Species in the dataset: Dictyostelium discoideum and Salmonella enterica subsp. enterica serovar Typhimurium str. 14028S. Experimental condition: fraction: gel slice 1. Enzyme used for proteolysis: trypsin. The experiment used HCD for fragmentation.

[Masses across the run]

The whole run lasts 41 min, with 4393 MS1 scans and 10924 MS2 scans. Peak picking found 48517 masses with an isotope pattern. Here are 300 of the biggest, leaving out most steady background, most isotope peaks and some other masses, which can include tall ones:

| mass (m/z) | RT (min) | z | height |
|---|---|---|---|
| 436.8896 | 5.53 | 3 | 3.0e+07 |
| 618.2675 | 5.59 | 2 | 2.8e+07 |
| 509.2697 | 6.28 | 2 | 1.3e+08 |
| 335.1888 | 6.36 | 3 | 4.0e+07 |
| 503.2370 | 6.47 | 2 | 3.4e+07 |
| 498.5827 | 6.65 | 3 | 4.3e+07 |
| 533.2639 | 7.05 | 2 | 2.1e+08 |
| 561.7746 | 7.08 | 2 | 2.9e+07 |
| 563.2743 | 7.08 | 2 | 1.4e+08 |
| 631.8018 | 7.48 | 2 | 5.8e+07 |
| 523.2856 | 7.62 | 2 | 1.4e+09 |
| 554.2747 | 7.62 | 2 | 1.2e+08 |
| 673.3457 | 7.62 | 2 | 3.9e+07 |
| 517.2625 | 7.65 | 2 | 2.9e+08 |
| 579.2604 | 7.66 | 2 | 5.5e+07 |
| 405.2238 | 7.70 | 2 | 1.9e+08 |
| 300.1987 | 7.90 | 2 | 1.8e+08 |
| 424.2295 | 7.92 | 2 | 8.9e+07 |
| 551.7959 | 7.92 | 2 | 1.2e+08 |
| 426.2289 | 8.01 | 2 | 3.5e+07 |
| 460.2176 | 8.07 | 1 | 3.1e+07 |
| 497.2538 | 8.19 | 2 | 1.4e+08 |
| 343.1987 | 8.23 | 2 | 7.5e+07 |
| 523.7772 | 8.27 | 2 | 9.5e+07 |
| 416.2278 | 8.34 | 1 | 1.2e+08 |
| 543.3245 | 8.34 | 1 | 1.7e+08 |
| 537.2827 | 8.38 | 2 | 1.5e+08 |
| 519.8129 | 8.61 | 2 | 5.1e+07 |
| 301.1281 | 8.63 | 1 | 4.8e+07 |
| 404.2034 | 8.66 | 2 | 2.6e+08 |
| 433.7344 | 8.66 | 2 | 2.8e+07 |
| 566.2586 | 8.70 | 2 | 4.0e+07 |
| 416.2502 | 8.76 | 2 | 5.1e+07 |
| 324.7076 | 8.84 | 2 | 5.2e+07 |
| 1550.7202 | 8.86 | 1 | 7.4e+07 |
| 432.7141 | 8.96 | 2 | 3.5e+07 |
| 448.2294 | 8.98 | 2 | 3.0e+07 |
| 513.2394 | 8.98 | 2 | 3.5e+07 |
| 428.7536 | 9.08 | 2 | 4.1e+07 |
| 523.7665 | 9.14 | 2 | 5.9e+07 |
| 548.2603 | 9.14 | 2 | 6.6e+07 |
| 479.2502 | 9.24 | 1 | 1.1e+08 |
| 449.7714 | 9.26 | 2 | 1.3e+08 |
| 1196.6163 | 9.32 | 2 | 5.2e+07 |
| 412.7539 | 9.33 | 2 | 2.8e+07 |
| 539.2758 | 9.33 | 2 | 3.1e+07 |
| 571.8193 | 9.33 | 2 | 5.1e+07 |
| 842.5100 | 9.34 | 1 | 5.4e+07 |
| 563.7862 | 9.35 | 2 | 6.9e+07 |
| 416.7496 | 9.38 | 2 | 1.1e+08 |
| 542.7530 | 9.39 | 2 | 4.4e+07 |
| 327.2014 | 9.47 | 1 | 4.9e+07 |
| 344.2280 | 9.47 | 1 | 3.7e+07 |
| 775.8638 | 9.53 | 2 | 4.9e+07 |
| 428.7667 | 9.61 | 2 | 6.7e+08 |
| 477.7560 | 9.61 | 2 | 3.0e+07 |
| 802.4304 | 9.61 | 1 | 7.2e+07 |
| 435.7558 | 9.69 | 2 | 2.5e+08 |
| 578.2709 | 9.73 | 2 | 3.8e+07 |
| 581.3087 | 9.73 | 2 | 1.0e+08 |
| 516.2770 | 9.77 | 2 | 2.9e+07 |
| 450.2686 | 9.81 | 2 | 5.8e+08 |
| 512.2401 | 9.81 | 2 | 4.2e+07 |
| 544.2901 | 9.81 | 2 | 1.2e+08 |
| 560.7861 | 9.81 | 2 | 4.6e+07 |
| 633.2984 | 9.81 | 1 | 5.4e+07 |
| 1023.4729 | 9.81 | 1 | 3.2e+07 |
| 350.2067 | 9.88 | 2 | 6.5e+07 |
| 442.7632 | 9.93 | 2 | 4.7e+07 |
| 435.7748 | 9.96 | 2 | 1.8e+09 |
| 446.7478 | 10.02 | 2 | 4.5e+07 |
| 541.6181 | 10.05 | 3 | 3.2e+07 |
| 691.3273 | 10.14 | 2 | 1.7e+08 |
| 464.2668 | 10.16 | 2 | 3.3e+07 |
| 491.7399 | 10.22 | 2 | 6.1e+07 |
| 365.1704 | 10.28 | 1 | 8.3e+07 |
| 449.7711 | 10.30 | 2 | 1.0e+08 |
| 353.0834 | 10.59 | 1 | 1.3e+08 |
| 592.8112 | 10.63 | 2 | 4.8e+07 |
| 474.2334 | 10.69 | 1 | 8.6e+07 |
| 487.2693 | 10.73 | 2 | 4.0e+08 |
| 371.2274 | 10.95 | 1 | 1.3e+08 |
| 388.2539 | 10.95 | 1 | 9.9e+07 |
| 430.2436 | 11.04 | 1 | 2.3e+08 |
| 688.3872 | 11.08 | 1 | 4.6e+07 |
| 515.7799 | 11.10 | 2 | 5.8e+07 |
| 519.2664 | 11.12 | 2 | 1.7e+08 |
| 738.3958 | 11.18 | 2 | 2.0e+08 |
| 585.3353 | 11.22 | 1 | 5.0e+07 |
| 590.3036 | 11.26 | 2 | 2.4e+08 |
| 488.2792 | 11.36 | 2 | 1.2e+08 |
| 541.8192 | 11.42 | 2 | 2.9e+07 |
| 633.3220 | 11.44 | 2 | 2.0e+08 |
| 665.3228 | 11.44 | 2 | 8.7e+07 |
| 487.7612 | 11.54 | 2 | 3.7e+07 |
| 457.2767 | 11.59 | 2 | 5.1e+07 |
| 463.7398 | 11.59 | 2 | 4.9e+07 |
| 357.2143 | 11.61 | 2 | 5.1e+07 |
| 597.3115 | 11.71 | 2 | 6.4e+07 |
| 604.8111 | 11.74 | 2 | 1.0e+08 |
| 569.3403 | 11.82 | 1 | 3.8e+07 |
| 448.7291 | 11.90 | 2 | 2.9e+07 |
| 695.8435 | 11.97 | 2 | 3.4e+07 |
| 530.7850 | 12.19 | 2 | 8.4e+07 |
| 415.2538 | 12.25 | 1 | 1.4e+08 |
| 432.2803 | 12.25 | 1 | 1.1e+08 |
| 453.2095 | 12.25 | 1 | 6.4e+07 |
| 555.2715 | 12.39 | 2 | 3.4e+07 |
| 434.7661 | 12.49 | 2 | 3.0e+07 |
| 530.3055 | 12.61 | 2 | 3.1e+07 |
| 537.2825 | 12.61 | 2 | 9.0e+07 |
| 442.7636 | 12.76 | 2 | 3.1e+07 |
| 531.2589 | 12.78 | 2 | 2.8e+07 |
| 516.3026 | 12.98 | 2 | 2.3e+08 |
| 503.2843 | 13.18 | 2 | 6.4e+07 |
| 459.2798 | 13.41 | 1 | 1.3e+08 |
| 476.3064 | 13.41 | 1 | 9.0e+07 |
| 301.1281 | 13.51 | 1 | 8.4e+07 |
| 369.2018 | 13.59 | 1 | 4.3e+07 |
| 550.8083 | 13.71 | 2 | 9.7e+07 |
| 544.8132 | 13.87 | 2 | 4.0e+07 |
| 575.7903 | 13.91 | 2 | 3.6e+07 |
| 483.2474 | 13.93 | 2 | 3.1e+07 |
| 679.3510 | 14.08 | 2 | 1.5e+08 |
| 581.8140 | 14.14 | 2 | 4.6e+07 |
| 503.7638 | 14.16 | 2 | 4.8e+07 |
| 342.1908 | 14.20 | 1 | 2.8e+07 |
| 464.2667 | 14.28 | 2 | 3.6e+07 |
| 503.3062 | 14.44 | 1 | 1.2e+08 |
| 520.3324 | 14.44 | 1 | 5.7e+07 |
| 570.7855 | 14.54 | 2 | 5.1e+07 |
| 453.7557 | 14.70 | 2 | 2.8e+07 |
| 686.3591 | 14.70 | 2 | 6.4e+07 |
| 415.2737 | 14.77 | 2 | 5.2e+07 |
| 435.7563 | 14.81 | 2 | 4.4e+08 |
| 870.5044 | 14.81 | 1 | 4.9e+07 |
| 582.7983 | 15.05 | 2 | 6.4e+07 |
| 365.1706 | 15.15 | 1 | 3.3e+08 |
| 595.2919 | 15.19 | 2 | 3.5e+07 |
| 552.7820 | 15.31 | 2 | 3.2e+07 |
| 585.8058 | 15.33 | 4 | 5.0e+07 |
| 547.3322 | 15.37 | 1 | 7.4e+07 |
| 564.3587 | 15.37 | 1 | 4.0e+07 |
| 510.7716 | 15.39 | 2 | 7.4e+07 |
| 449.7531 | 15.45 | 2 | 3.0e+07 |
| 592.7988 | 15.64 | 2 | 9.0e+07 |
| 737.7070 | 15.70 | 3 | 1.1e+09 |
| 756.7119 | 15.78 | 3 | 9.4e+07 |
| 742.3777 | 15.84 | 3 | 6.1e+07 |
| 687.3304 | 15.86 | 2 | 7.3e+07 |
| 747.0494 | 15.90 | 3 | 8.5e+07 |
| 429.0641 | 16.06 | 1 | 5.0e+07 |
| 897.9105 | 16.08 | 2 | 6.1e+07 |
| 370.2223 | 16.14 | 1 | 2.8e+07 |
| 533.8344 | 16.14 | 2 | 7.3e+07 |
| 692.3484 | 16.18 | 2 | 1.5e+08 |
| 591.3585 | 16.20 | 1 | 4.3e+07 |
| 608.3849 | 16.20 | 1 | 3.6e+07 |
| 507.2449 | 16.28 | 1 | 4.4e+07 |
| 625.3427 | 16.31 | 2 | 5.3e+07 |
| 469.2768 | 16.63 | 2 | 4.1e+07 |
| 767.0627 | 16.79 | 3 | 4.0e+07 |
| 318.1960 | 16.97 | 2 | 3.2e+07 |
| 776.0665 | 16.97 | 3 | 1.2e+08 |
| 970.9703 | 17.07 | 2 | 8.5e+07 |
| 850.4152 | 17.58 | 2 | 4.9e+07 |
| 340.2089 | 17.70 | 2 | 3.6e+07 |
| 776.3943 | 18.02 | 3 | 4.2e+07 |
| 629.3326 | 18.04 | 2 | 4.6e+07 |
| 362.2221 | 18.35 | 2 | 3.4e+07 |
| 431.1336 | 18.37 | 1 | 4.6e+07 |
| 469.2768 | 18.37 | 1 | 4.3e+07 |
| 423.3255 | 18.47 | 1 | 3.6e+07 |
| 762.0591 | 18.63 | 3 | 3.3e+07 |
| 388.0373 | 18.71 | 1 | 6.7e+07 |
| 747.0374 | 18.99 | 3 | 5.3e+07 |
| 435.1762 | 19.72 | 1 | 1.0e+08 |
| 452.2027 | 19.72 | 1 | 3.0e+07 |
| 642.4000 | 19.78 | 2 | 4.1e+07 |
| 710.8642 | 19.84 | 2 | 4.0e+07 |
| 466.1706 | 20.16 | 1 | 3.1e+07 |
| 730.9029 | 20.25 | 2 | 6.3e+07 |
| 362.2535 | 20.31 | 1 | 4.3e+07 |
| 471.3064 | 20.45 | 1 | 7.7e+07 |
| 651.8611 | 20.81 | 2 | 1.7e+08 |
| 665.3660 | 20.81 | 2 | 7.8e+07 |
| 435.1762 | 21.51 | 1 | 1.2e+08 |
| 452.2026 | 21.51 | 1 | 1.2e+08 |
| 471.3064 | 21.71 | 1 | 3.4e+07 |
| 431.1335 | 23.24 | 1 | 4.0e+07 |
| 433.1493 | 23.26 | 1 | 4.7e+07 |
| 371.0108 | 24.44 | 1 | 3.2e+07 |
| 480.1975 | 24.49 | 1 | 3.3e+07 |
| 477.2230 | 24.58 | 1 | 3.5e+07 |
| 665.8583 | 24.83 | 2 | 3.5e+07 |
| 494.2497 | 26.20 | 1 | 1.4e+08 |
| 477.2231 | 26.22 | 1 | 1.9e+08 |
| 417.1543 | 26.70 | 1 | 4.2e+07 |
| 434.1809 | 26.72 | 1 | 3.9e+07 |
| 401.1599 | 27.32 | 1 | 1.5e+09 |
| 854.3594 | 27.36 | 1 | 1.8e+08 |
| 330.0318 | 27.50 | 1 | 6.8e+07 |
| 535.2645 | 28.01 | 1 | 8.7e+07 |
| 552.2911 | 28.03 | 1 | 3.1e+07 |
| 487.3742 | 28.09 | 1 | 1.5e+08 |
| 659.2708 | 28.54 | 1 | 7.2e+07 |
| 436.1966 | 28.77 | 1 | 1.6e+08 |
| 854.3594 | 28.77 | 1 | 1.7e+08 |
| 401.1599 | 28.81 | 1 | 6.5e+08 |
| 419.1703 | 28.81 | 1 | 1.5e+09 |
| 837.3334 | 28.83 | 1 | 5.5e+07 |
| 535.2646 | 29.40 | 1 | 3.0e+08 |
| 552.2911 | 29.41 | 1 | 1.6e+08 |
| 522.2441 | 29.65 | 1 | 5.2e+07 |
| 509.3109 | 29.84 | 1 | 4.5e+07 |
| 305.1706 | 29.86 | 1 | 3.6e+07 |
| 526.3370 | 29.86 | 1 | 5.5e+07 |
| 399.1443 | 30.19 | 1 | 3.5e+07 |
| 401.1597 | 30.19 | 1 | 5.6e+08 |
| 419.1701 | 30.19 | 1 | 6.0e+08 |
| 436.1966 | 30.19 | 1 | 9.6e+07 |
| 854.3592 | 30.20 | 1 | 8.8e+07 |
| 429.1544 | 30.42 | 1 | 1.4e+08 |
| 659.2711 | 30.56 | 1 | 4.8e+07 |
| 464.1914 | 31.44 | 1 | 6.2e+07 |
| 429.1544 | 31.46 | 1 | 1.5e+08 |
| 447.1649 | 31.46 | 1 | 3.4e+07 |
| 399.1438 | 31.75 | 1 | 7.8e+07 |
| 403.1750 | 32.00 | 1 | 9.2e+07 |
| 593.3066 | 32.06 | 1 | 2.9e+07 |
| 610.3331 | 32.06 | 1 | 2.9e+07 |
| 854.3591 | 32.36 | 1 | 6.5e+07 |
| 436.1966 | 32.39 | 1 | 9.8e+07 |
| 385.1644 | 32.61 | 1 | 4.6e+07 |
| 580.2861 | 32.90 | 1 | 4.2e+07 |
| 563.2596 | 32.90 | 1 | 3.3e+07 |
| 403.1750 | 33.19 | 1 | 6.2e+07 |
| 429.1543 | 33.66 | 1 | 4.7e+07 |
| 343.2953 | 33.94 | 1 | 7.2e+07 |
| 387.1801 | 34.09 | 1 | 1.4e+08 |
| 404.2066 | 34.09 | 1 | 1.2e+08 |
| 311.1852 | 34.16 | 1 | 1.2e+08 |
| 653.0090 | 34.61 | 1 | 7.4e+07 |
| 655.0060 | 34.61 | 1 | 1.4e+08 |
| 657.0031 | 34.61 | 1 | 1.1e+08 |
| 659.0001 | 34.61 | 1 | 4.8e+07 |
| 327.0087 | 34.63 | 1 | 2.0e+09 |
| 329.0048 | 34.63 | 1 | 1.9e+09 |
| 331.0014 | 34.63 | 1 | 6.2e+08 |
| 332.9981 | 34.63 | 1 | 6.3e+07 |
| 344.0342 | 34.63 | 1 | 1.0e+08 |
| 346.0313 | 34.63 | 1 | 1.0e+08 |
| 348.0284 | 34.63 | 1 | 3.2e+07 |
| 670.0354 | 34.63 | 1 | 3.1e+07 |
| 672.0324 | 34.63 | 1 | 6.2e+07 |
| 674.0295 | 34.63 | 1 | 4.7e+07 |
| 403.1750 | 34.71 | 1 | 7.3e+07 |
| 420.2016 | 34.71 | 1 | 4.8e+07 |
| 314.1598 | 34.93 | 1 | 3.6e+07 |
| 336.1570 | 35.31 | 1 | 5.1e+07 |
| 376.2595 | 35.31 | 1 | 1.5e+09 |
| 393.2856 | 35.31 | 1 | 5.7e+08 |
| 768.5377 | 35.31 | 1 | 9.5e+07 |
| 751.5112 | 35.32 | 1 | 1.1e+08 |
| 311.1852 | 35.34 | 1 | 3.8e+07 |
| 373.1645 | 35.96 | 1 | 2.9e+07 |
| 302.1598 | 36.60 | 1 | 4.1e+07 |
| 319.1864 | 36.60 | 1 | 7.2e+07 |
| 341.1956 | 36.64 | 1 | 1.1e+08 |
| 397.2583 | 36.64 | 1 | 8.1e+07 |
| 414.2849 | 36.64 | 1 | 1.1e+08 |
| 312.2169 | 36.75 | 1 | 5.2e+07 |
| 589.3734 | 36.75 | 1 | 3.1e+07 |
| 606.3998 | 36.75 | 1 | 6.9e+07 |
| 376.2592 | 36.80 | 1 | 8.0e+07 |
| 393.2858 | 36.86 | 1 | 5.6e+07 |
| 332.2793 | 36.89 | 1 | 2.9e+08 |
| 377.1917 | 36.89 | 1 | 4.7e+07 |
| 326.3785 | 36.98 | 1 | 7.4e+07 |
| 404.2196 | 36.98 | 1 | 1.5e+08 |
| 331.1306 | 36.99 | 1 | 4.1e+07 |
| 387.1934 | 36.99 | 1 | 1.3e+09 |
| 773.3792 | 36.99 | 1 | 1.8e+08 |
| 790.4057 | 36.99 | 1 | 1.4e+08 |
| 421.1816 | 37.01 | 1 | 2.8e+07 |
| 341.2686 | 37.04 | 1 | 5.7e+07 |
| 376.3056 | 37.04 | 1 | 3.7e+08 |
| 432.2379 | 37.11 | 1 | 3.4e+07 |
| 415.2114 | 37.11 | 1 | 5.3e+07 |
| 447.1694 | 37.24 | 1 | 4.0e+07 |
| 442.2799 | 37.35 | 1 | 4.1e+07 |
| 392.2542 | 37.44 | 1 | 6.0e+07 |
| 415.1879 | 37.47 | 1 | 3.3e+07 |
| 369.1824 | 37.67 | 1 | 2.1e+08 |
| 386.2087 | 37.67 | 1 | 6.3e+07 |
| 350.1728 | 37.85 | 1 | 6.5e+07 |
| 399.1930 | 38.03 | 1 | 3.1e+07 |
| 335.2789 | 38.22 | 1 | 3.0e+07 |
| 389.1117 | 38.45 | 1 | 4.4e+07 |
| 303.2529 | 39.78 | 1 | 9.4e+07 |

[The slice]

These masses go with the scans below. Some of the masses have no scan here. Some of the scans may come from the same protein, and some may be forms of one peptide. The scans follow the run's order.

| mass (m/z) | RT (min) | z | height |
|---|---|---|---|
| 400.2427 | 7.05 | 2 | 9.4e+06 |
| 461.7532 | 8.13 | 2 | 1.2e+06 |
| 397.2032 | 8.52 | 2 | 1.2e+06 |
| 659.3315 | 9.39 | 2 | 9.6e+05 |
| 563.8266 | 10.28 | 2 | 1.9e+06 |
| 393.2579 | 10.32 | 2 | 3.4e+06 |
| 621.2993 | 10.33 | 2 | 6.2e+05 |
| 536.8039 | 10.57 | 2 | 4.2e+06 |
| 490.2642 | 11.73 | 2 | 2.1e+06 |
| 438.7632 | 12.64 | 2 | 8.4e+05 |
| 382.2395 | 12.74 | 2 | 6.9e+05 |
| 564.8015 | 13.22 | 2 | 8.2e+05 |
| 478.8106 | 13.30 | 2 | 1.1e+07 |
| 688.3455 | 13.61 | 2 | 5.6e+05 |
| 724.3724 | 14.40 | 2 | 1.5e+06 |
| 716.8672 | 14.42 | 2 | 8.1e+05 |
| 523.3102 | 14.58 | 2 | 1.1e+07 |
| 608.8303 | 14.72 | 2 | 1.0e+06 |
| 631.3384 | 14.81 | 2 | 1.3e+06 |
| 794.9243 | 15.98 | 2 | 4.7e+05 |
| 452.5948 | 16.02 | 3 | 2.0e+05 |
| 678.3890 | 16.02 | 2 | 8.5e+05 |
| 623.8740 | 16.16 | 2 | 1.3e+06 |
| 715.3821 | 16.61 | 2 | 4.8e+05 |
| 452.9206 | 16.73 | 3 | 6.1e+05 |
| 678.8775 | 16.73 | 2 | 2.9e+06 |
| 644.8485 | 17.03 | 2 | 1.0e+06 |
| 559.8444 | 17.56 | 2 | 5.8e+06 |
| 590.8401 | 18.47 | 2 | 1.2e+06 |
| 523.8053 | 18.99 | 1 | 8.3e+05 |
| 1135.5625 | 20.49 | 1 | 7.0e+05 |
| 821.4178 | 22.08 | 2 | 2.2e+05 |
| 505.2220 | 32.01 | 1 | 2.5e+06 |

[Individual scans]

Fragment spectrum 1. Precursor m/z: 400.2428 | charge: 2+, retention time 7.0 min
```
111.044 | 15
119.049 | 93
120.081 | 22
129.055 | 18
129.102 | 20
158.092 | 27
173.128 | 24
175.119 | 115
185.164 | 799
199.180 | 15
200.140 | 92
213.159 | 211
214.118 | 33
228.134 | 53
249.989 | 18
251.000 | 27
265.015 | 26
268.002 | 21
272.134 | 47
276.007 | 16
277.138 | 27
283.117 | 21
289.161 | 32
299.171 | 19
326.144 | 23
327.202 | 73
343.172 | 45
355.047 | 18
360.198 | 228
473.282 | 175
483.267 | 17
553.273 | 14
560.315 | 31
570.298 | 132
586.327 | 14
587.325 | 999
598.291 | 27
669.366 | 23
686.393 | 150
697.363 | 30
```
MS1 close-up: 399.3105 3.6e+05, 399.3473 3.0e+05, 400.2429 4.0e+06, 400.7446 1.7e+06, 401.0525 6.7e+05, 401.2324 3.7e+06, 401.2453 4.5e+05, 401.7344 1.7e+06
Peak annotations:
mz,ion
158.092,y1-17
175.119,y1
185.164,a2
200.140,internal NI-28
213.159,b2
214.118,internal VN
228.134,internal NI
272.134,y2-17
289.161,y2
299.171,internal NIA
327.202,b3
343.172,y3-17
360.198,y3
473.282,y4
570.298,y5-17
587.325,y5
669.366,y6-17
686.393,y6
Candidate: LVNIANR
Match probability: 99%
From: Large ribosomal subunit protein eL14 (rpl14, Q54Z09)

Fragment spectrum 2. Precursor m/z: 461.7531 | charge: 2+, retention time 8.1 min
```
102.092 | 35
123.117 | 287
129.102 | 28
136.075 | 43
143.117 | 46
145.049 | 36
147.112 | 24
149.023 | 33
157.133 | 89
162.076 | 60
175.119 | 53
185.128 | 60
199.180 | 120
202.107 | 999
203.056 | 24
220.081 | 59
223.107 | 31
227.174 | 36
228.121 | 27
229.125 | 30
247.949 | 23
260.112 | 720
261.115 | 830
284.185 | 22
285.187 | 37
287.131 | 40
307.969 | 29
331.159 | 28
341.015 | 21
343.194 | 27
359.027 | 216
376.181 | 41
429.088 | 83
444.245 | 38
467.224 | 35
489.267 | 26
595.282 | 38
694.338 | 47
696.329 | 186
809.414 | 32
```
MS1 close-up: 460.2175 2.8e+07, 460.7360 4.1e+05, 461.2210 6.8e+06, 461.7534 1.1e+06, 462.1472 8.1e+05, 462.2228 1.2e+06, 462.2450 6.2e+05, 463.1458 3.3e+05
Peak annotations:
mz,ion
136.075,immonium Y
175.119,y1
199.180,a2
227.174,b2
287.131,y2-17
467.224,y3
595.282,y4
696.329,y5
809.414,y6
Candidate: LLTQYER
Match probability: 80%
Other possibilities: none of these (20%)
From: Midasin (mdn1, Q869L3), if the peptide is right

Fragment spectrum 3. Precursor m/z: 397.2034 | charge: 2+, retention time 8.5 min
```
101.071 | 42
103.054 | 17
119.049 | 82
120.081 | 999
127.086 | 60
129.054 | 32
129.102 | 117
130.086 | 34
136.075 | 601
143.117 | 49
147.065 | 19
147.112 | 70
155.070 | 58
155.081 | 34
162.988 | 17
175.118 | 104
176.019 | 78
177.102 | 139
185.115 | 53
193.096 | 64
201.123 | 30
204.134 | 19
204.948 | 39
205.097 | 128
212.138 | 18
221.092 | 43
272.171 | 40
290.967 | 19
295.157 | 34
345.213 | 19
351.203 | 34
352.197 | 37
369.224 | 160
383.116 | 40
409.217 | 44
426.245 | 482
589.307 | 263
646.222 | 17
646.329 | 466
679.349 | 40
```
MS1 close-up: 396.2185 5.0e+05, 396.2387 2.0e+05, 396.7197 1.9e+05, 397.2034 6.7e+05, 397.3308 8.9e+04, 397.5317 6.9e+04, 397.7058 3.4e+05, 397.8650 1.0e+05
Peak annotations:
mz,ion
120.081,immonium F
127.086,internal GP-28
136.075,immonium Y
155.081,internal GP
175.118,y1
177.102,a2
193.096,internal GY-28
205.097,b2
221.092,internal GY
272.171,y2
295.157,y5^2+
352.197,y3-17
369.224,y3
409.217,y4-17
426.245,y4
589.307,y5
646.329,y6
Candidate: FGYGPPR
Match probability: 99%
From: Midasin (mdn1, Q869L3)

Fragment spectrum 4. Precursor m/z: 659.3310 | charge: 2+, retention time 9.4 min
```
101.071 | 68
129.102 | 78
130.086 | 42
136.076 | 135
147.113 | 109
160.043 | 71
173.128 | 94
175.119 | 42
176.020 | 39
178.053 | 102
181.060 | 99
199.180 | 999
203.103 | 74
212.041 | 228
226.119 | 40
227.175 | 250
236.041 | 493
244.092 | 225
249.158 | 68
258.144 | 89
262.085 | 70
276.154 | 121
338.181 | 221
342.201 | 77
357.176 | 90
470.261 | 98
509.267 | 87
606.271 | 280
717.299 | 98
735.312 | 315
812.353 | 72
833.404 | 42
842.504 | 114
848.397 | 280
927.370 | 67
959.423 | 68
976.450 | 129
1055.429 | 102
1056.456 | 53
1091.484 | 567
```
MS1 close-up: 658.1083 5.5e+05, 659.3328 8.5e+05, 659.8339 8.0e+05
Peak annotations:
mz,ion
101.071,immonium Q
129.102,y1-18
130.086,y1-17
147.113,y1
199.180,a2
227.175,b2
244.092,internal DQ
258.144,y2-18
276.154,y2
342.201,b3
357.176,internal IDQ
470.261,b4
606.271,y5
717.299,y6-18
735.312,y6
848.397,y7
959.423,y8-17
976.450,y8
1091.484,y9
Candidate: LIDQIESQDEK
Match probability: 99%
From: Midasin (mdn1, Q869L3)

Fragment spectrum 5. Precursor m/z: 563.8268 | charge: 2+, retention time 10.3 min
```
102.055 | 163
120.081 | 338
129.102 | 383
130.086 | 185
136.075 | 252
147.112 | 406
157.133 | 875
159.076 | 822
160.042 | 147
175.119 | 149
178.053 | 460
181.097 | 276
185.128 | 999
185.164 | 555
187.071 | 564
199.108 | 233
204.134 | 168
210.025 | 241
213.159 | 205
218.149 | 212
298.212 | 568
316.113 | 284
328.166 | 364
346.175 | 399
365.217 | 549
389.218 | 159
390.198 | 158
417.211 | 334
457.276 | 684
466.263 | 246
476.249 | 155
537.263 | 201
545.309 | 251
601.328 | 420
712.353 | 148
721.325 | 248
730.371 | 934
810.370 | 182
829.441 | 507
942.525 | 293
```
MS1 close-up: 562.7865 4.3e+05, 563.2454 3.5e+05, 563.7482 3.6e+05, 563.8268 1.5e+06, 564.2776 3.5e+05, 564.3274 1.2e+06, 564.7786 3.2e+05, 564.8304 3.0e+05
Peak annotations:
mz,ion
102.055,immonium E
129.102,y1-18
130.086,y1-17
147.112,y1
157.133,a2
159.076,internal EG-28
185.128,b2
185.164,internal LV-28
187.071,internal EG
204.134,y2
213.159,internal LV
298.212,b3
457.276,y5
601.328,y7
730.371,y8
829.441,y9
942.525,y10
Candidate: AILVEGSPGVGK
Match probability: 99%
From: Midasin (mdn1, Q869L3)

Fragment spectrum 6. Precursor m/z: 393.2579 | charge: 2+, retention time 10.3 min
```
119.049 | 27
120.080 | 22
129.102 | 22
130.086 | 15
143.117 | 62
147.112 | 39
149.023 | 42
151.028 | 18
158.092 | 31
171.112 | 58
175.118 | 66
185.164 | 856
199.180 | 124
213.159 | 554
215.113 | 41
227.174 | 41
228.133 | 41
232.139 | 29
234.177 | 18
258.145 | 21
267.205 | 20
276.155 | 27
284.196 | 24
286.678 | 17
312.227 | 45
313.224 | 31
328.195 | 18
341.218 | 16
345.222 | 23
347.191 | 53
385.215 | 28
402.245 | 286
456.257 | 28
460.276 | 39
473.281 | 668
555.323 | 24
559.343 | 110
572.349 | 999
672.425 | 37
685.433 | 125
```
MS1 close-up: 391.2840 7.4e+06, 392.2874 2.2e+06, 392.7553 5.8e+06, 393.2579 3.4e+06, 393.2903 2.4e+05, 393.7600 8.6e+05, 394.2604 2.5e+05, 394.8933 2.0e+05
Peak annotations:
mz,ion
129.102,y1-18
130.086,y1-17
147.112,y1
199.180,a2
227.174,b2
258.145,y2-18
276.155,y2
347.191,y3
460.276,y4
559.343,y5
672.425,y6
Candidate: LLVLAEK
Match probability: 90%
From: Midasin (mdn1, Q869L3)
Likely also present: VLVAGLGR (2+), giving y1 175.118, b2 213.159, y2 232.139, b3 312.227, y3 345.222, y4 402.245, y5 473.281, y6 572.349, y7 685.433

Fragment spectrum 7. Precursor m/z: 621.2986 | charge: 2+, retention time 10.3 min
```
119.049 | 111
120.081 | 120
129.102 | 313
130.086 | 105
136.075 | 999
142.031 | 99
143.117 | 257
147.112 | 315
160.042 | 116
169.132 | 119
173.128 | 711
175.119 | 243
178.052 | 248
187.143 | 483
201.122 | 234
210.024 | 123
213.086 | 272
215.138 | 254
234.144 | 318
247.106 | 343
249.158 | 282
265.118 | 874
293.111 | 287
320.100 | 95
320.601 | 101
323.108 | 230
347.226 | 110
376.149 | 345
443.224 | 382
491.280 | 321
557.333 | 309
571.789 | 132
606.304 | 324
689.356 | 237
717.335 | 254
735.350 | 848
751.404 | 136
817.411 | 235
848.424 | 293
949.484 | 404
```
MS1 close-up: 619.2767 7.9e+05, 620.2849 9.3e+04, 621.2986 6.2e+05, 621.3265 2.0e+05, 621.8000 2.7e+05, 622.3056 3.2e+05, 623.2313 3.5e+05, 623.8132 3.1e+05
Peak annotations:
mz,ion
129.102,y1-18
130.086,y1-17
136.075,immonium Y
147.112,y1
173.128,internal SI-28
187.143,internal TI-28
201.122,internal SI
215.138,internal TI
234.144,y2
265.118,a2
293.111,b2
347.226,y3
376.149,b3-18
491.280,y5
606.304,y6
717.335,y7-18
735.350,y7
848.424,y8
949.484,y9
Candidate: EYTIEDGSISK
Match probability: 99%
From: Midasin (mdn1, Q869L3)

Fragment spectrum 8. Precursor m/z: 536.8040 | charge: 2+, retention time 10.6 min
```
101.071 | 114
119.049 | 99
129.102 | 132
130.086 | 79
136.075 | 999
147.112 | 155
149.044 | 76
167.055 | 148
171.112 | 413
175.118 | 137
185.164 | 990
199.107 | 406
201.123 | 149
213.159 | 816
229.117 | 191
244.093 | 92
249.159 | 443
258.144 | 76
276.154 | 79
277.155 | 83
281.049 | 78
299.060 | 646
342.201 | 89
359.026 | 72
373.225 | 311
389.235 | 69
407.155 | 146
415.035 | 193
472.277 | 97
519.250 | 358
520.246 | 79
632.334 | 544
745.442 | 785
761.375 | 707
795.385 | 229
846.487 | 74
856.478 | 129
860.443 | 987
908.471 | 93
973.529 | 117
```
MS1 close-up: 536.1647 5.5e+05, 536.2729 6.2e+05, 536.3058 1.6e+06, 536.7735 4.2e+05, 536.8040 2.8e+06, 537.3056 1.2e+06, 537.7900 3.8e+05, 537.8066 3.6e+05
Peak annotations:
mz,ion
101.071,immonium Q
175.118,y1
185.164,a2
201.123,internal LS
213.159,b2
229.117,internal VE
342.201,internal LVE
519.250,y4
632.334,y5
761.375,y6
860.443,y7
973.529,y8
Candidate: VLVELSQER
Match probability: 99%
From: Presenilin-B (psenB, Q54DE8)

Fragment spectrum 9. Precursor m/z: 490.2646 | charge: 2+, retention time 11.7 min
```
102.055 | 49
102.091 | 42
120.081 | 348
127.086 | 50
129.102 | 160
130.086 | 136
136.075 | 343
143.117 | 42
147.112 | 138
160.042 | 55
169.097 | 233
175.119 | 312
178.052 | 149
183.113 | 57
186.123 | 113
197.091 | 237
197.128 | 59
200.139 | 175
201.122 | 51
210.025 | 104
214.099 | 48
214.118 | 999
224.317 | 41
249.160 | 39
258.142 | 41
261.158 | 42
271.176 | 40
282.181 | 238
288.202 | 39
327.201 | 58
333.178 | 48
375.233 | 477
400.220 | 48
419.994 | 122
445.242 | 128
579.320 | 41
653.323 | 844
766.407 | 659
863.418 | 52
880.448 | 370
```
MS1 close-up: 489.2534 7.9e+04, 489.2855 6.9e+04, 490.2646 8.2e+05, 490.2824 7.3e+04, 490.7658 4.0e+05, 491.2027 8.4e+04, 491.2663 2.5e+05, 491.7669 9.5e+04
Peak annotations:
mz,ion
136.075,immonium Y
175.119,y1
183.113,internal SI-18
186.123,a2
197.091,b2-17
201.122,internal SI
214.118,b2
271.176,y2-17
288.202,y2
327.201,b3
375.233,y3
653.323,y5
766.407,y6
863.418,y7-17
880.448,y7
Candidate: VNIYDSIR
Match probability: 99%
From: Midasin (mdn1, Q869L3)

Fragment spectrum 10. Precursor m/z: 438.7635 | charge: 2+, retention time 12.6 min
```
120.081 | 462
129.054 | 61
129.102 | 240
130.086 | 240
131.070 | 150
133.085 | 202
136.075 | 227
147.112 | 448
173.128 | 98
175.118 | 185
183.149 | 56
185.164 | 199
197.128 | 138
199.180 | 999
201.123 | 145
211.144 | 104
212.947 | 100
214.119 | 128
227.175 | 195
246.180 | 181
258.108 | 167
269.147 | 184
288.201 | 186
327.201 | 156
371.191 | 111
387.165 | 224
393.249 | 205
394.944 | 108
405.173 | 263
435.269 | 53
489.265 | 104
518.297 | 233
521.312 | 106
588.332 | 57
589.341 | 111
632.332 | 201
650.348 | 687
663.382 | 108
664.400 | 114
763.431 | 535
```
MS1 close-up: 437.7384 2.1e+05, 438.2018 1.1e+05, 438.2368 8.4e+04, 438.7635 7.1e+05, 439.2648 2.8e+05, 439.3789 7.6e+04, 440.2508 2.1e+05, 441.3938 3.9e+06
Peak annotations:
mz,ion
120.081,immonium F
129.102,y1-18
130.086,y1-17
147.112,y1
199.180,a2
227.175,b2
246.180,y2
258.108,internal EQ
371.191,internal LEQ
387.165,internal EQF-18
393.249,y3
405.173,internal EQF
521.312,y4
632.332,y5-18
650.348,y5
763.431,y6
Candidate: LLEQFVK
Match probability: 98%
From: Midasin (mdn1, Q869L3)

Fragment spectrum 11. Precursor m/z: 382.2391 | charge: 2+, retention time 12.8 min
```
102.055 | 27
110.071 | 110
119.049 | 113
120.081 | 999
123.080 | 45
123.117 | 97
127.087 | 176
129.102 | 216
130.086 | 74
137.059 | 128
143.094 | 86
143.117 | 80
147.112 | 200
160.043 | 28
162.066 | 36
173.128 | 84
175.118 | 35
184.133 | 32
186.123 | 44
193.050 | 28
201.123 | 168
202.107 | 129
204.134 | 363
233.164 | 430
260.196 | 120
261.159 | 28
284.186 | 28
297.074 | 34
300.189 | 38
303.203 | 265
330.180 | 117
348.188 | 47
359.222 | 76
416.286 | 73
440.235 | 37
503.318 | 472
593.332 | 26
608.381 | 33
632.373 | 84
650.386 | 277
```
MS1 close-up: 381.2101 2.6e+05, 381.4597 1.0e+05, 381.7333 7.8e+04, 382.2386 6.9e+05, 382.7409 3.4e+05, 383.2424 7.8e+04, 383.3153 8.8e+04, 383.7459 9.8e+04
Peak annotations:
mz,ion
120.081,immonium F
129.102,y1-18
130.086,y1-17
147.112,y1
173.128,internal SL-28
186.123,y2-18
201.123,internal SL
204.134,y2
233.164,a2
261.159,b2
300.189,internal SLV
303.203,y3
330.180,b3-18
348.188,b3
416.286,y4
503.318,y5
632.373,y6-18
650.386,y6
Candidate: LFSLVGK
Match probability: 99%
From: Midasin (mdn1, Q869L3)

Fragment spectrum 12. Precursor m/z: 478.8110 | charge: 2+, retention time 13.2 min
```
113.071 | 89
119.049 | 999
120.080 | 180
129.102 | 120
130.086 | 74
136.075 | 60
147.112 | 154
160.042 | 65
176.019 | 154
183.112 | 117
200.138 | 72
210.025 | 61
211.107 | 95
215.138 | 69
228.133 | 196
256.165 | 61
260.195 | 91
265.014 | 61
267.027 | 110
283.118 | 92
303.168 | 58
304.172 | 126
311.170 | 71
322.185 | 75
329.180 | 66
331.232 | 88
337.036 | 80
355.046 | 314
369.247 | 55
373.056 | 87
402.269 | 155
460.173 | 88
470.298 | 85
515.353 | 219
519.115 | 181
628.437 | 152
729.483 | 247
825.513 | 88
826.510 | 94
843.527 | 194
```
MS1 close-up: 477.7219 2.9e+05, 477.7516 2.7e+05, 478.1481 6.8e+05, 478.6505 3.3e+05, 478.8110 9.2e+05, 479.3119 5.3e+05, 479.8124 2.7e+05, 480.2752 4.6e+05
Peak annotations:
mz,ion
129.102,y1-18
130.086,y1-17
147.112,y1
200.138,a2
211.107,b2-17
228.133,b2
256.165,internal IAA
260.195,y2
311.170,b3-18
329.180,b3
331.232,y3
369.247,internal LIAA
402.269,y4
470.298,prec-17^2+
515.353,y5
628.437,y6
729.483,y7
825.513,y8-18
826.510,y8-18 isotope
843.527,y8
Candidate: INTLIAAIK
Match probability: 99%
From: Large ribosomal subunit protein eL14 (rpl14, Q54Z09)

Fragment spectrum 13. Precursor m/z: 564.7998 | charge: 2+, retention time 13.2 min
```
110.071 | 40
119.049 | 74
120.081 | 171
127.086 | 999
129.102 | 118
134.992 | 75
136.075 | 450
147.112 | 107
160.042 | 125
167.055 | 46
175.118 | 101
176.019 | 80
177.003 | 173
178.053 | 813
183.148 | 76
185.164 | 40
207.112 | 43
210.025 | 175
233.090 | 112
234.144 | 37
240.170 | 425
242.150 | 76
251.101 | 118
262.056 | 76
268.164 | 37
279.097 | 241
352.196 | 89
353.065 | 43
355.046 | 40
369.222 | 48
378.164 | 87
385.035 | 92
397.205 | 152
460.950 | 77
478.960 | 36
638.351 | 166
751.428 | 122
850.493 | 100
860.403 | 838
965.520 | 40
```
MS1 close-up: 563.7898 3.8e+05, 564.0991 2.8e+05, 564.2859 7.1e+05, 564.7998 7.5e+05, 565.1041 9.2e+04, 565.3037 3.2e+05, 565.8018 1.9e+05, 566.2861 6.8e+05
Peak annotations:
mz,ion
129.102,y1-18
136.075,immonium Y
147.112,y1
234.144,y2
251.101,a2
279.097,b2
378.164,b3
397.205,y3
638.351,y5
751.428,y6
850.493,y7
965.520,y8
Candidate: YDVILQYSK
Match probability: 99%
From: Midasin (mdn1, Q869L3)

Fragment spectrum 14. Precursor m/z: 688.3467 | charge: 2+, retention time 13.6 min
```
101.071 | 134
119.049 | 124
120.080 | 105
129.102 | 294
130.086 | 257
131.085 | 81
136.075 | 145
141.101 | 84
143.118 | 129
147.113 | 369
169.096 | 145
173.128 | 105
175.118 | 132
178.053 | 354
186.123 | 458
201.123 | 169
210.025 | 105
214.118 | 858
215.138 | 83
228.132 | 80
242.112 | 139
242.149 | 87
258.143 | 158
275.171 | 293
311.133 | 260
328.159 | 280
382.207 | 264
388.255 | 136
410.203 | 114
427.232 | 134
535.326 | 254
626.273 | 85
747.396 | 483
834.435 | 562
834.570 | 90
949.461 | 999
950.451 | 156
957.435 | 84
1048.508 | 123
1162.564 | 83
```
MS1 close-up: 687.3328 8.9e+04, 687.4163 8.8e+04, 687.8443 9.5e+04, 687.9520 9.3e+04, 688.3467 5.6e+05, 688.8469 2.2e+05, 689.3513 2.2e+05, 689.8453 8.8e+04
Peak annotations:
mz,ion
101.071,immonium Q
120.080,immonium F
129.102,y1-18
130.086,y1-17
147.113,y1
186.123,a3
214.118,b3
242.149,internal LQ
258.143,y2-17
275.171,y2
311.133,b4-17
328.159,b4
388.255,y3
410.203,b5-17
427.232,b5
535.326,y4
747.396,y6
834.435,y7
949.461,y8
1162.564,y10
Candidate: GGVNVDSPDFLQK
Match probability: 99%
From: Putative ZDHHC-type palmitoyltransferase 6 (DDB_G0275149, Q8T2Q0)

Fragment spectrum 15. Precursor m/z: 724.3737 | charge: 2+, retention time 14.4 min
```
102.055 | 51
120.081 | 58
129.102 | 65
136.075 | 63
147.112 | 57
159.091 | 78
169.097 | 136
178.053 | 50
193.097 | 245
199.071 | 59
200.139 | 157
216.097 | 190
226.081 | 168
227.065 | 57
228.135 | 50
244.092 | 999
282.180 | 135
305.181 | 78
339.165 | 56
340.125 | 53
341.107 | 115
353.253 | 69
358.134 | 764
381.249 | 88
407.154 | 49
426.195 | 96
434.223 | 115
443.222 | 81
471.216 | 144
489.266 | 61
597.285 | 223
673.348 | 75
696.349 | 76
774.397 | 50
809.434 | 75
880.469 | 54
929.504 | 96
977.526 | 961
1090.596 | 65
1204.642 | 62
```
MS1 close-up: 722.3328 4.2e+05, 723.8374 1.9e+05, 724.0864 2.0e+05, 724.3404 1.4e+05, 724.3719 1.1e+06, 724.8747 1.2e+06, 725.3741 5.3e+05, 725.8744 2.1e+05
Peak annotations:
mz,ion
102.055,immonium E
129.102,y1-18
136.075,immonium Y
147.112,y1
169.097,internal PA
200.139,internal NI-28
216.097,a2
226.081,b2-18
227.065,b2-17
228.135,internal NI
244.092,b2
282.180,internal IPA
305.181,y3
340.125,b3-18
341.107,b3-17
358.134,b3
381.249,internal PALV
434.223,y4
443.222,a4
471.216,b4
489.266,y9^2+
597.285,y5
673.348,internal PALVYE
696.349,y6
809.434,y7
880.469,y8
977.526,y9
1090.596,y10
1204.642,y11
Candidate: NENIPALVYETGK
Match probability: 99%
From: Presenilin-B (psenB, Q54DE8)

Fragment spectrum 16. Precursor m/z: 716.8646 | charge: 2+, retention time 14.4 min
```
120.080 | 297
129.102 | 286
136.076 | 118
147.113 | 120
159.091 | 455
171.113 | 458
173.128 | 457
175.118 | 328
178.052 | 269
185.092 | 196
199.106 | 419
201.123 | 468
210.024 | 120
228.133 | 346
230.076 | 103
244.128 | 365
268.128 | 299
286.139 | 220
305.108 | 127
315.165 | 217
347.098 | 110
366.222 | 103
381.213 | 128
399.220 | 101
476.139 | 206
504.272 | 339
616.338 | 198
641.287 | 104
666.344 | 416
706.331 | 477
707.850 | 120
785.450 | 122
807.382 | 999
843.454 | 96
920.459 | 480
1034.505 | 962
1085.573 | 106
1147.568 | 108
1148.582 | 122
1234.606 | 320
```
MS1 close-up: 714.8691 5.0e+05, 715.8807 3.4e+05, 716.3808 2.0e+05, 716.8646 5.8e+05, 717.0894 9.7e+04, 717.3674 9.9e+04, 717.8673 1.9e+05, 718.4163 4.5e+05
Peak annotations:
mz,ion
171.113,a2
173.128,internal SL-28
175.118,y1
185.092,internal PS
199.106,b2
201.123,internal SL
228.133,internal LN
268.128,b3-18
286.139,b3
315.165,internal SLN
381.213,b4-18
399.220,b4
504.272,y4
666.344,y12^2+
706.331,y6
707.850,prec-18^2+
807.382,y7
920.459,y8
1034.505,y9
1147.568,y10
1148.582,y10 isotope
1234.606,y11
Candidate: TPSLNLTSDLSER
Match probability: 99%
From: Trafficking protein particle complex subunit 10 (trapcc10-1, Q556Z3)

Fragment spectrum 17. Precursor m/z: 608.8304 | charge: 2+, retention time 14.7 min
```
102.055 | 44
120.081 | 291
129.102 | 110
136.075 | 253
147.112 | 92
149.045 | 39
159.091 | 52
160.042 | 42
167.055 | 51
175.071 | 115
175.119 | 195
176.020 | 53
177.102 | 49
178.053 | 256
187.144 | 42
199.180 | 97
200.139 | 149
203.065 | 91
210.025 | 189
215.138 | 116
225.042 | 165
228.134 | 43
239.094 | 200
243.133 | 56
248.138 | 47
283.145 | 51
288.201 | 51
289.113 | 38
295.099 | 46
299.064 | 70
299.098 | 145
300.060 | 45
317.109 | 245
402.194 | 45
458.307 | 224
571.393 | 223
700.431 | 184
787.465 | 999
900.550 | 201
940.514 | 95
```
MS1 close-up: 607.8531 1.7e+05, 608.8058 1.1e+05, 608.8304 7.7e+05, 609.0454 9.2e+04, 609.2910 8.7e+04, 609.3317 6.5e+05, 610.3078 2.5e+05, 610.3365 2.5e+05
Peak annotations:
mz,ion
102.055,immonium E
175.071,a2
175.119,y1
200.139,internal NI-28
203.065,b2
215.138,internal EI-28
228.134,internal NI
243.133,internal EI
288.201,y2
289.113,a3
299.098,b3-18
317.109,b3
402.194,internal SNIS
458.307,y4
571.393,y5
700.431,y6
787.465,y7
900.550,y8
Candidate: DSNISEIGIIR
Match probability: 99%
From: Midasin (mdn1, Q869L3)

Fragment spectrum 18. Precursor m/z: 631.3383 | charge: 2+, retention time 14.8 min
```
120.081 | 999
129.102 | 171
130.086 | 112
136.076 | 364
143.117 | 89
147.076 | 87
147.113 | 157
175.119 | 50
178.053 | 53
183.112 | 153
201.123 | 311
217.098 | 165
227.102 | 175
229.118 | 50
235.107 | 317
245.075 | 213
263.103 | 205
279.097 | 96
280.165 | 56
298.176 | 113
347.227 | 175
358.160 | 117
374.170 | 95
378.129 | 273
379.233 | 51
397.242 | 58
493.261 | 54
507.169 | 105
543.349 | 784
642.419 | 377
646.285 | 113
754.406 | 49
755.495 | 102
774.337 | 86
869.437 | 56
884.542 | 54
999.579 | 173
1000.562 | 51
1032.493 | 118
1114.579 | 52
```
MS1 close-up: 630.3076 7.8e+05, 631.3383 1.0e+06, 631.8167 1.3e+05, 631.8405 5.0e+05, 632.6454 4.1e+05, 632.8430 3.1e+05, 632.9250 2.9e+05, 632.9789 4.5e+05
Peak annotations:
mz,ion
120.081,immonium F
129.102,y1-18
130.086,y1-17
147.113,y1
183.112,internal VT-18
201.123,internal VT
235.107,a2
245.075,internal DE
263.103,b2
280.165,internal PVT-18
298.176,internal PVT
347.227,y3
358.160,internal DEI
378.129,b3
397.242,internal VPVT
507.169,b4
543.349,y5
642.419,y6
755.495,y7
884.542,y8
999.579,y9
Candidate: FDDEIVPVTVK
Match probability: 99%
From: acetyl-CoA C-acyltransferase (DDB_G0274339, Q86IY4)

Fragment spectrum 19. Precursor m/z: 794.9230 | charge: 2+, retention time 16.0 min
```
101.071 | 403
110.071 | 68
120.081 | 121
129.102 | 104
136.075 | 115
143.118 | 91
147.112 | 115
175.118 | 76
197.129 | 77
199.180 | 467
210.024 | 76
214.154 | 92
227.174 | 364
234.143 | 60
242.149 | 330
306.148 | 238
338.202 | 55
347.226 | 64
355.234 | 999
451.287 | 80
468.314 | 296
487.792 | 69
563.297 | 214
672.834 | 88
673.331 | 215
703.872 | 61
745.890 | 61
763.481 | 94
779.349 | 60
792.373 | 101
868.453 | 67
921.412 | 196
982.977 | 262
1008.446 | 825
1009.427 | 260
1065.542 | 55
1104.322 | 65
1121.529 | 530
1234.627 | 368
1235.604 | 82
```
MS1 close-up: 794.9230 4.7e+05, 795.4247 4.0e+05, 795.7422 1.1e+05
Peak annotations:
mz,ion
101.071,immonium Q
129.102,y1-18
147.112,y1
199.180,a2
214.154,internal LQ-28
227.174,b2
234.143,y2
242.149,internal LQ
338.202,b3-17
347.226,y3
355.234,b3
451.287,b4-17
468.314,b4
563.297,y5
672.834,y12-18^2+
673.331,y12-17^2+
792.373,y7
921.412,y8
1008.446,y9
1121.529,y10
1234.627,y11
Candidate: LLQLLSENDSELSK
Match probability: 99%
From: Midasin (mdn1, Q869L3)

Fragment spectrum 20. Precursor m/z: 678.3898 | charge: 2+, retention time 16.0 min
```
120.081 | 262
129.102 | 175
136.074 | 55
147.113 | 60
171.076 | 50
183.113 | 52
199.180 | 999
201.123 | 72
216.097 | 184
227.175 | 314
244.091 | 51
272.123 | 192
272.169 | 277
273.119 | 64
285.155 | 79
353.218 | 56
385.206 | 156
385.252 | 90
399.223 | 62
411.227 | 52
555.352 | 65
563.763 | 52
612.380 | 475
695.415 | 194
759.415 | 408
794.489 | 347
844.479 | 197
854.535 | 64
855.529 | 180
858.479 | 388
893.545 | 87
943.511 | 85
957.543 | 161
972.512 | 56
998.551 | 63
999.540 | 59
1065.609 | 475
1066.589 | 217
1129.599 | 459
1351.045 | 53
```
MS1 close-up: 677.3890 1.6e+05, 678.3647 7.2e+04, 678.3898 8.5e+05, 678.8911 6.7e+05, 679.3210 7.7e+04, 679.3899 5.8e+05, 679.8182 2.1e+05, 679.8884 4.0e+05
Peak annotations:
mz,ion
199.180,a2
227.175,b2
272.123,internal GDV
272.169,y2
385.206,internal IGDV
385.252,y3
399.223,b4
555.352,y5
612.380,y6
695.415,y7-64
759.415,y7
794.489,y8-64
858.479,y8
893.545,y9-64
957.543,y9
1066.589,b11-18
1129.599,y11
Candidate: LIGDVVM[Oxidation]GAVLPR
Match probability: 99%
From: acetyl-CoA C-acyltransferase (DDB_G0274339, Q86IY4)

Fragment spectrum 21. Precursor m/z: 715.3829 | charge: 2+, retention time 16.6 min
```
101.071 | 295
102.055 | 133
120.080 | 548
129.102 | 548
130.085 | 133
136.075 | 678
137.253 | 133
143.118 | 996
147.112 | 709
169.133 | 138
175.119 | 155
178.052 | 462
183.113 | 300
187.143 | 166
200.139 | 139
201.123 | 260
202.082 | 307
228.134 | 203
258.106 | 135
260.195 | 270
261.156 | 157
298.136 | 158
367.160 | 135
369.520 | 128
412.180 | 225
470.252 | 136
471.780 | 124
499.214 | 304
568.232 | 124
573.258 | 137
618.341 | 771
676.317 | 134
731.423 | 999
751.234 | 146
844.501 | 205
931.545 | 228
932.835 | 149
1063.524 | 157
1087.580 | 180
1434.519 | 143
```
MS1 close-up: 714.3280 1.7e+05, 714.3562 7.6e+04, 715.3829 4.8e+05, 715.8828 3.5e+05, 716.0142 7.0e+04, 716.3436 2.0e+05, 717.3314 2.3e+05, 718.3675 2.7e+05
Peak annotations:
mz,ion
101.071,immonium Q
102.055,immonium E
129.102,y1-18
130.085,y1-17
147.112,y1
183.113,a2
260.195,y2
298.136,b3
412.180,b4
499.214,b5
568.232,b6-18
618.341,y5
731.423,y6
844.501,y7
931.545,y8
Candidate: [Gln->pyro-Glu]-QVSNSSLLTEQLK
Match probability: 99%
From: Midasin (mdn1, Q869L3)

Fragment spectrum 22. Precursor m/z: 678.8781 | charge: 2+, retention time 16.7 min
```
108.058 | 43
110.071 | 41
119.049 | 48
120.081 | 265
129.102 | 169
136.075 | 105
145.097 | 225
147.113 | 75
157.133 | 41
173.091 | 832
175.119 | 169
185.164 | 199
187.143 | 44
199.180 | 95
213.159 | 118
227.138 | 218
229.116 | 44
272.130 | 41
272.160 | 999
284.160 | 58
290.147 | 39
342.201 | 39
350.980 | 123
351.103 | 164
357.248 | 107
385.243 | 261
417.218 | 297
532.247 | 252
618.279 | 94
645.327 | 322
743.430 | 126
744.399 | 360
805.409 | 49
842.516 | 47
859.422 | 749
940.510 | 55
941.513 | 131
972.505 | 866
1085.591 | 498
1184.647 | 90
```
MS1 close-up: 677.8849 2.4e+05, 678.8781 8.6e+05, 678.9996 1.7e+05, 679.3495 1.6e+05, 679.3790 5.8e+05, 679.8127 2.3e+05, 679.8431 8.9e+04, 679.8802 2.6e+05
Peak annotations:
mz,ion
145.097,a2
173.091,b2
175.119,y1
185.164,internal VI-28
213.159,internal VI
229.116,internal ID
272.130,y2-17
272.160,b3
342.201,internal IID
357.248,a4
385.243,b4
417.218,y3
532.247,y4
645.327,y5
744.399,y6
859.422,y7
972.505,y8
1085.591,y9
1184.647,y10
Candidate: TAVIIDVLDQNR
Match probability: 99%
From: Large ribosomal subunit protein eL14 (rpl14, Q54Z09)

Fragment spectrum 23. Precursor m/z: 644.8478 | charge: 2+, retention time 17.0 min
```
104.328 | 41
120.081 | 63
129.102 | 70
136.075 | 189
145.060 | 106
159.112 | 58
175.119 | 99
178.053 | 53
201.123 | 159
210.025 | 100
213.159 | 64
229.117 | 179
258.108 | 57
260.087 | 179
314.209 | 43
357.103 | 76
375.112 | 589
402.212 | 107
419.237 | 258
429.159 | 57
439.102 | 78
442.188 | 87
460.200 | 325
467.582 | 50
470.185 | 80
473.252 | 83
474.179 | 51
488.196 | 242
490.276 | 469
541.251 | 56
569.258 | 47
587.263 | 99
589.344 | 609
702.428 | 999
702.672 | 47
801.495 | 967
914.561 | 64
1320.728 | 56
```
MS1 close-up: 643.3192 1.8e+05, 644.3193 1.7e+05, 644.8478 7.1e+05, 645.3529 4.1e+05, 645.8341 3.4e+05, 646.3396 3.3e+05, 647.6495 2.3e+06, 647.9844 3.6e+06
Peak annotations:
mz,ion
120.081,immonium F
145.060,b2
175.119,y1
201.123,internal DI-28
213.159,internal IV
229.117,internal DI
260.087,b3
357.103,b4-18
375.112,b4
402.212,y3-17
419.237,y3
460.200,a5
470.185,b5-18
473.252,y4-17
488.196,b5
490.276,y4
569.258,b6-18
587.263,b6
589.344,y5
702.428,y6
801.495,y7
Candidate: SGDDIVIVAPFR
Match probability: 99%
From: acetyl-CoA C-acyltransferase (DDB_G0274339, Q86IY4)

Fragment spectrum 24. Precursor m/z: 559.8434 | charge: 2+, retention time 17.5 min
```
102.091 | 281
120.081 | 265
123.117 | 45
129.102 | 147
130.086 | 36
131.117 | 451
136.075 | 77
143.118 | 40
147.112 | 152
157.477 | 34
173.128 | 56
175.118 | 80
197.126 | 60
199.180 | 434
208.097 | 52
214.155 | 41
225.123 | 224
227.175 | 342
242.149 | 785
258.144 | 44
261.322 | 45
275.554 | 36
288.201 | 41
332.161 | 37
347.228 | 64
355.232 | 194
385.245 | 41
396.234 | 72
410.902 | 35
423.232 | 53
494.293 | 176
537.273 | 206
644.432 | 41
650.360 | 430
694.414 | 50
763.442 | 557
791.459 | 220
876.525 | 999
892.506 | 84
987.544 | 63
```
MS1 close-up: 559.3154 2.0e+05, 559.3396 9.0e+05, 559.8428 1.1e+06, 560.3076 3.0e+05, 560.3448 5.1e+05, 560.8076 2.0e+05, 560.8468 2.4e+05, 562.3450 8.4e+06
Peak annotations:
mz,ion
120.081,immonium F
175.118,y1
199.180,internal LL-28
214.155,a2
225.123,b2-17
227.175,internal LL
242.149,b2
355.232,b3
423.232,y3
537.273,y4
650.360,y5
763.442,y6
876.525,y7
Candidate: LQLLLNTFR selected as M+1
Match probability: 99%
From: Midasin (mdn1, Q869L3)

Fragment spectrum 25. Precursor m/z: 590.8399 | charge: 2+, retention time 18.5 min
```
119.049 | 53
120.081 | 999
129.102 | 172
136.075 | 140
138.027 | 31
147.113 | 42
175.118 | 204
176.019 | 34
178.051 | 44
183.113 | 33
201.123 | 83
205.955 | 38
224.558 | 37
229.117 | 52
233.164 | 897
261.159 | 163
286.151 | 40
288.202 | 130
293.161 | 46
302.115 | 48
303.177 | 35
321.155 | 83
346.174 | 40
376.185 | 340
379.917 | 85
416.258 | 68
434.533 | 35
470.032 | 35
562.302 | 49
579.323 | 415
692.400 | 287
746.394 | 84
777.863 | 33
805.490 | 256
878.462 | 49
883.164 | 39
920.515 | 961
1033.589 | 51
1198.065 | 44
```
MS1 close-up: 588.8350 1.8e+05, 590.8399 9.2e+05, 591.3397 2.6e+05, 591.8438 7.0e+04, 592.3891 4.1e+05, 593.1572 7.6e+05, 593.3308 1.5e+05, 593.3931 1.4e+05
Peak annotations:
mz,ion
120.081,immonium F
136.075,immonium Y
175.118,y1
201.123,internal ID-28
229.117,internal ID
233.164,a2
261.159,b2
286.151,y2-17
303.177,y2
376.185,b3
416.258,y3
562.302,y4-17
579.323,y4
692.400,y5
805.490,y6
920.515,y7
1033.589,y8
Candidate: FIDLIYLQR
Match probability: 99%
From: Midasin (mdn1, Q869L3)

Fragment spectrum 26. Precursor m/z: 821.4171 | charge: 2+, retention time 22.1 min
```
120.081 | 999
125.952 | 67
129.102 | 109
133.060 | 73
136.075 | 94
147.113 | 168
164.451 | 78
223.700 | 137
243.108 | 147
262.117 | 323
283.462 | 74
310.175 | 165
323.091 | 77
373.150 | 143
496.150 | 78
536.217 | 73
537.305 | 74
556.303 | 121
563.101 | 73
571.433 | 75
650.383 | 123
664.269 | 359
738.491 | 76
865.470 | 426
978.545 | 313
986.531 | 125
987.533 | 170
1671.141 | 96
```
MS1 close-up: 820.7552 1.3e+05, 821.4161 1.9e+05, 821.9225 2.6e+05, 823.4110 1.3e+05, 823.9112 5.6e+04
Peak annotations:
mz,ion
120.081,immonium F
129.102,y1-18
136.075,immonium Y
147.113,y1
243.108,internal NQ
262.117,internal FN
310.175,y2
536.217,b4
537.305,y4
650.383,y5
664.269,b5
865.470,y7
978.545,y8
Candidate: [Gln->pyro-Glu]-QYFNQLSQLNLYK
Match probability: 98%
From: Midasin (mdn1, Q869L3)

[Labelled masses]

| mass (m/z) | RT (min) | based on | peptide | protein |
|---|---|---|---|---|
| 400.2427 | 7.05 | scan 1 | LVNIANR | rpl14 |
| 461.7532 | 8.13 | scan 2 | LLTQYER (uncertain) | mdn1, if the peptide is right |
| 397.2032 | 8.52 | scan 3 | FGYGPPR | mdn1 |
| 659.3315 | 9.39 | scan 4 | LIDQIESQDEK | mdn1 |
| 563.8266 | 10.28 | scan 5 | AILVEGSPGVGK | mdn1 |
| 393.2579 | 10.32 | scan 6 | LLVLAEK | mdn1 |
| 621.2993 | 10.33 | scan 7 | EYTIEDGSISK | mdn1 |
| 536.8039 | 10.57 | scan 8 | VLVELSQER | psenB |
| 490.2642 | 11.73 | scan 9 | VNIYDSIR | mdn1 |
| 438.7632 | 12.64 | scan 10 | LLEQFVK | mdn1 |
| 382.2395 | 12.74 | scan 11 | LFSLVGK | mdn1 |
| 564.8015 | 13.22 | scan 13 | YDVILQYSK | mdn1 |
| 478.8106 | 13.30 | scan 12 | INTLIAAIK | rpl14 |
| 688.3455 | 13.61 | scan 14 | GGVNVDSPDFLQK | DDB_G0275149 |
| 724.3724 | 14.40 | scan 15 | NENIPALVYETGK | psenB |
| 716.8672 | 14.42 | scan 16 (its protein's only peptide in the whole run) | TPSLNLTSDLSER | trapcc10-1 (rests on one peptide) |
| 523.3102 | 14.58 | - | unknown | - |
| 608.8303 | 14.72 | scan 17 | DSNISEIGIIR | mdn1 |
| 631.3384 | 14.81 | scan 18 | FDDEIVPVTVK | acetyl-CoA C-acyltransferase (Q86IY4) |
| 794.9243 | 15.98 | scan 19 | LLQLLSENDSELSK | mdn1 |
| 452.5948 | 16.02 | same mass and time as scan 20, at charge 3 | LIGDVVM[Oxidation]GAVLPR | acetyl-CoA C-acyltransferase (Q86IY4) |
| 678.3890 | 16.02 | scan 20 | LIGDVVM[Oxidation]GAVLPR | acetyl-CoA C-acyltransferase (Q86IY4) |
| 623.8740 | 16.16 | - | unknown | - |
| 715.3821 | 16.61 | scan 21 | [Gln->pyro-Glu]-QVSNSSLLTEQLK | mdn1 |
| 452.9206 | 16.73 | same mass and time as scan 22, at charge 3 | TAVIIDVLDQNR | rpl14 |
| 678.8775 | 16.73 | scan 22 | TAVIIDVLDQNR | rpl14 |
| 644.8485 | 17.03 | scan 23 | SGDDIVIVAPFR | acetyl-CoA C-acyltransferase (Q86IY4) |
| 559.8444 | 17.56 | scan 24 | LQLLLNTFR selected as M+1 | mdn1 |
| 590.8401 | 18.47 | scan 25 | FIDLIYLQR | mdn1 |
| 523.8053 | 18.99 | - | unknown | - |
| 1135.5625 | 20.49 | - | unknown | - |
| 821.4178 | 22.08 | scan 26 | [Gln->pyro-Glu]-QYFNQLSQLNLYK | mdn1 |
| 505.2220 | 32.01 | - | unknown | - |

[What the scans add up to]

- Scans 1, 12 and 22: 3 peptides of Large ribosomal subunit protein eL14 (rpl14, Q54Z09). These scans cover residues 26-37, 72-80 and 132-138 of its 157 residues.
- Scans 3, 4, 5, 6, 7, 9, 10, 11, 13, 17, 19, 21, 24, 25 and 26: 15 peptides of Midasin (mdn1, Q869L3). These scans cover residues 1391-1404, 1420-1426, 1496-1508, 1535-1547, 1606-1612, 1764-1774, 1847-1858, 2069-2077, 3272-3286, 3453-3461, 3477-3485, 4032-4042, 4823-4833 and 4850-4856 of its 5900 residues. Scan 2 may belong here too.
- Scans 8 and 15: 2 peptides of Presenilin-B (psenB, Q54DE8). These scans cover residues 361-382 of its 473 residues.
- Scans 18, 20 and 23: 3 peptides of acetyl-CoA C-acyltransferase (DDB_G0274339, Q86IY4). These scans cover residues 31-42, 79-91 and 217-227 of its 416 residues.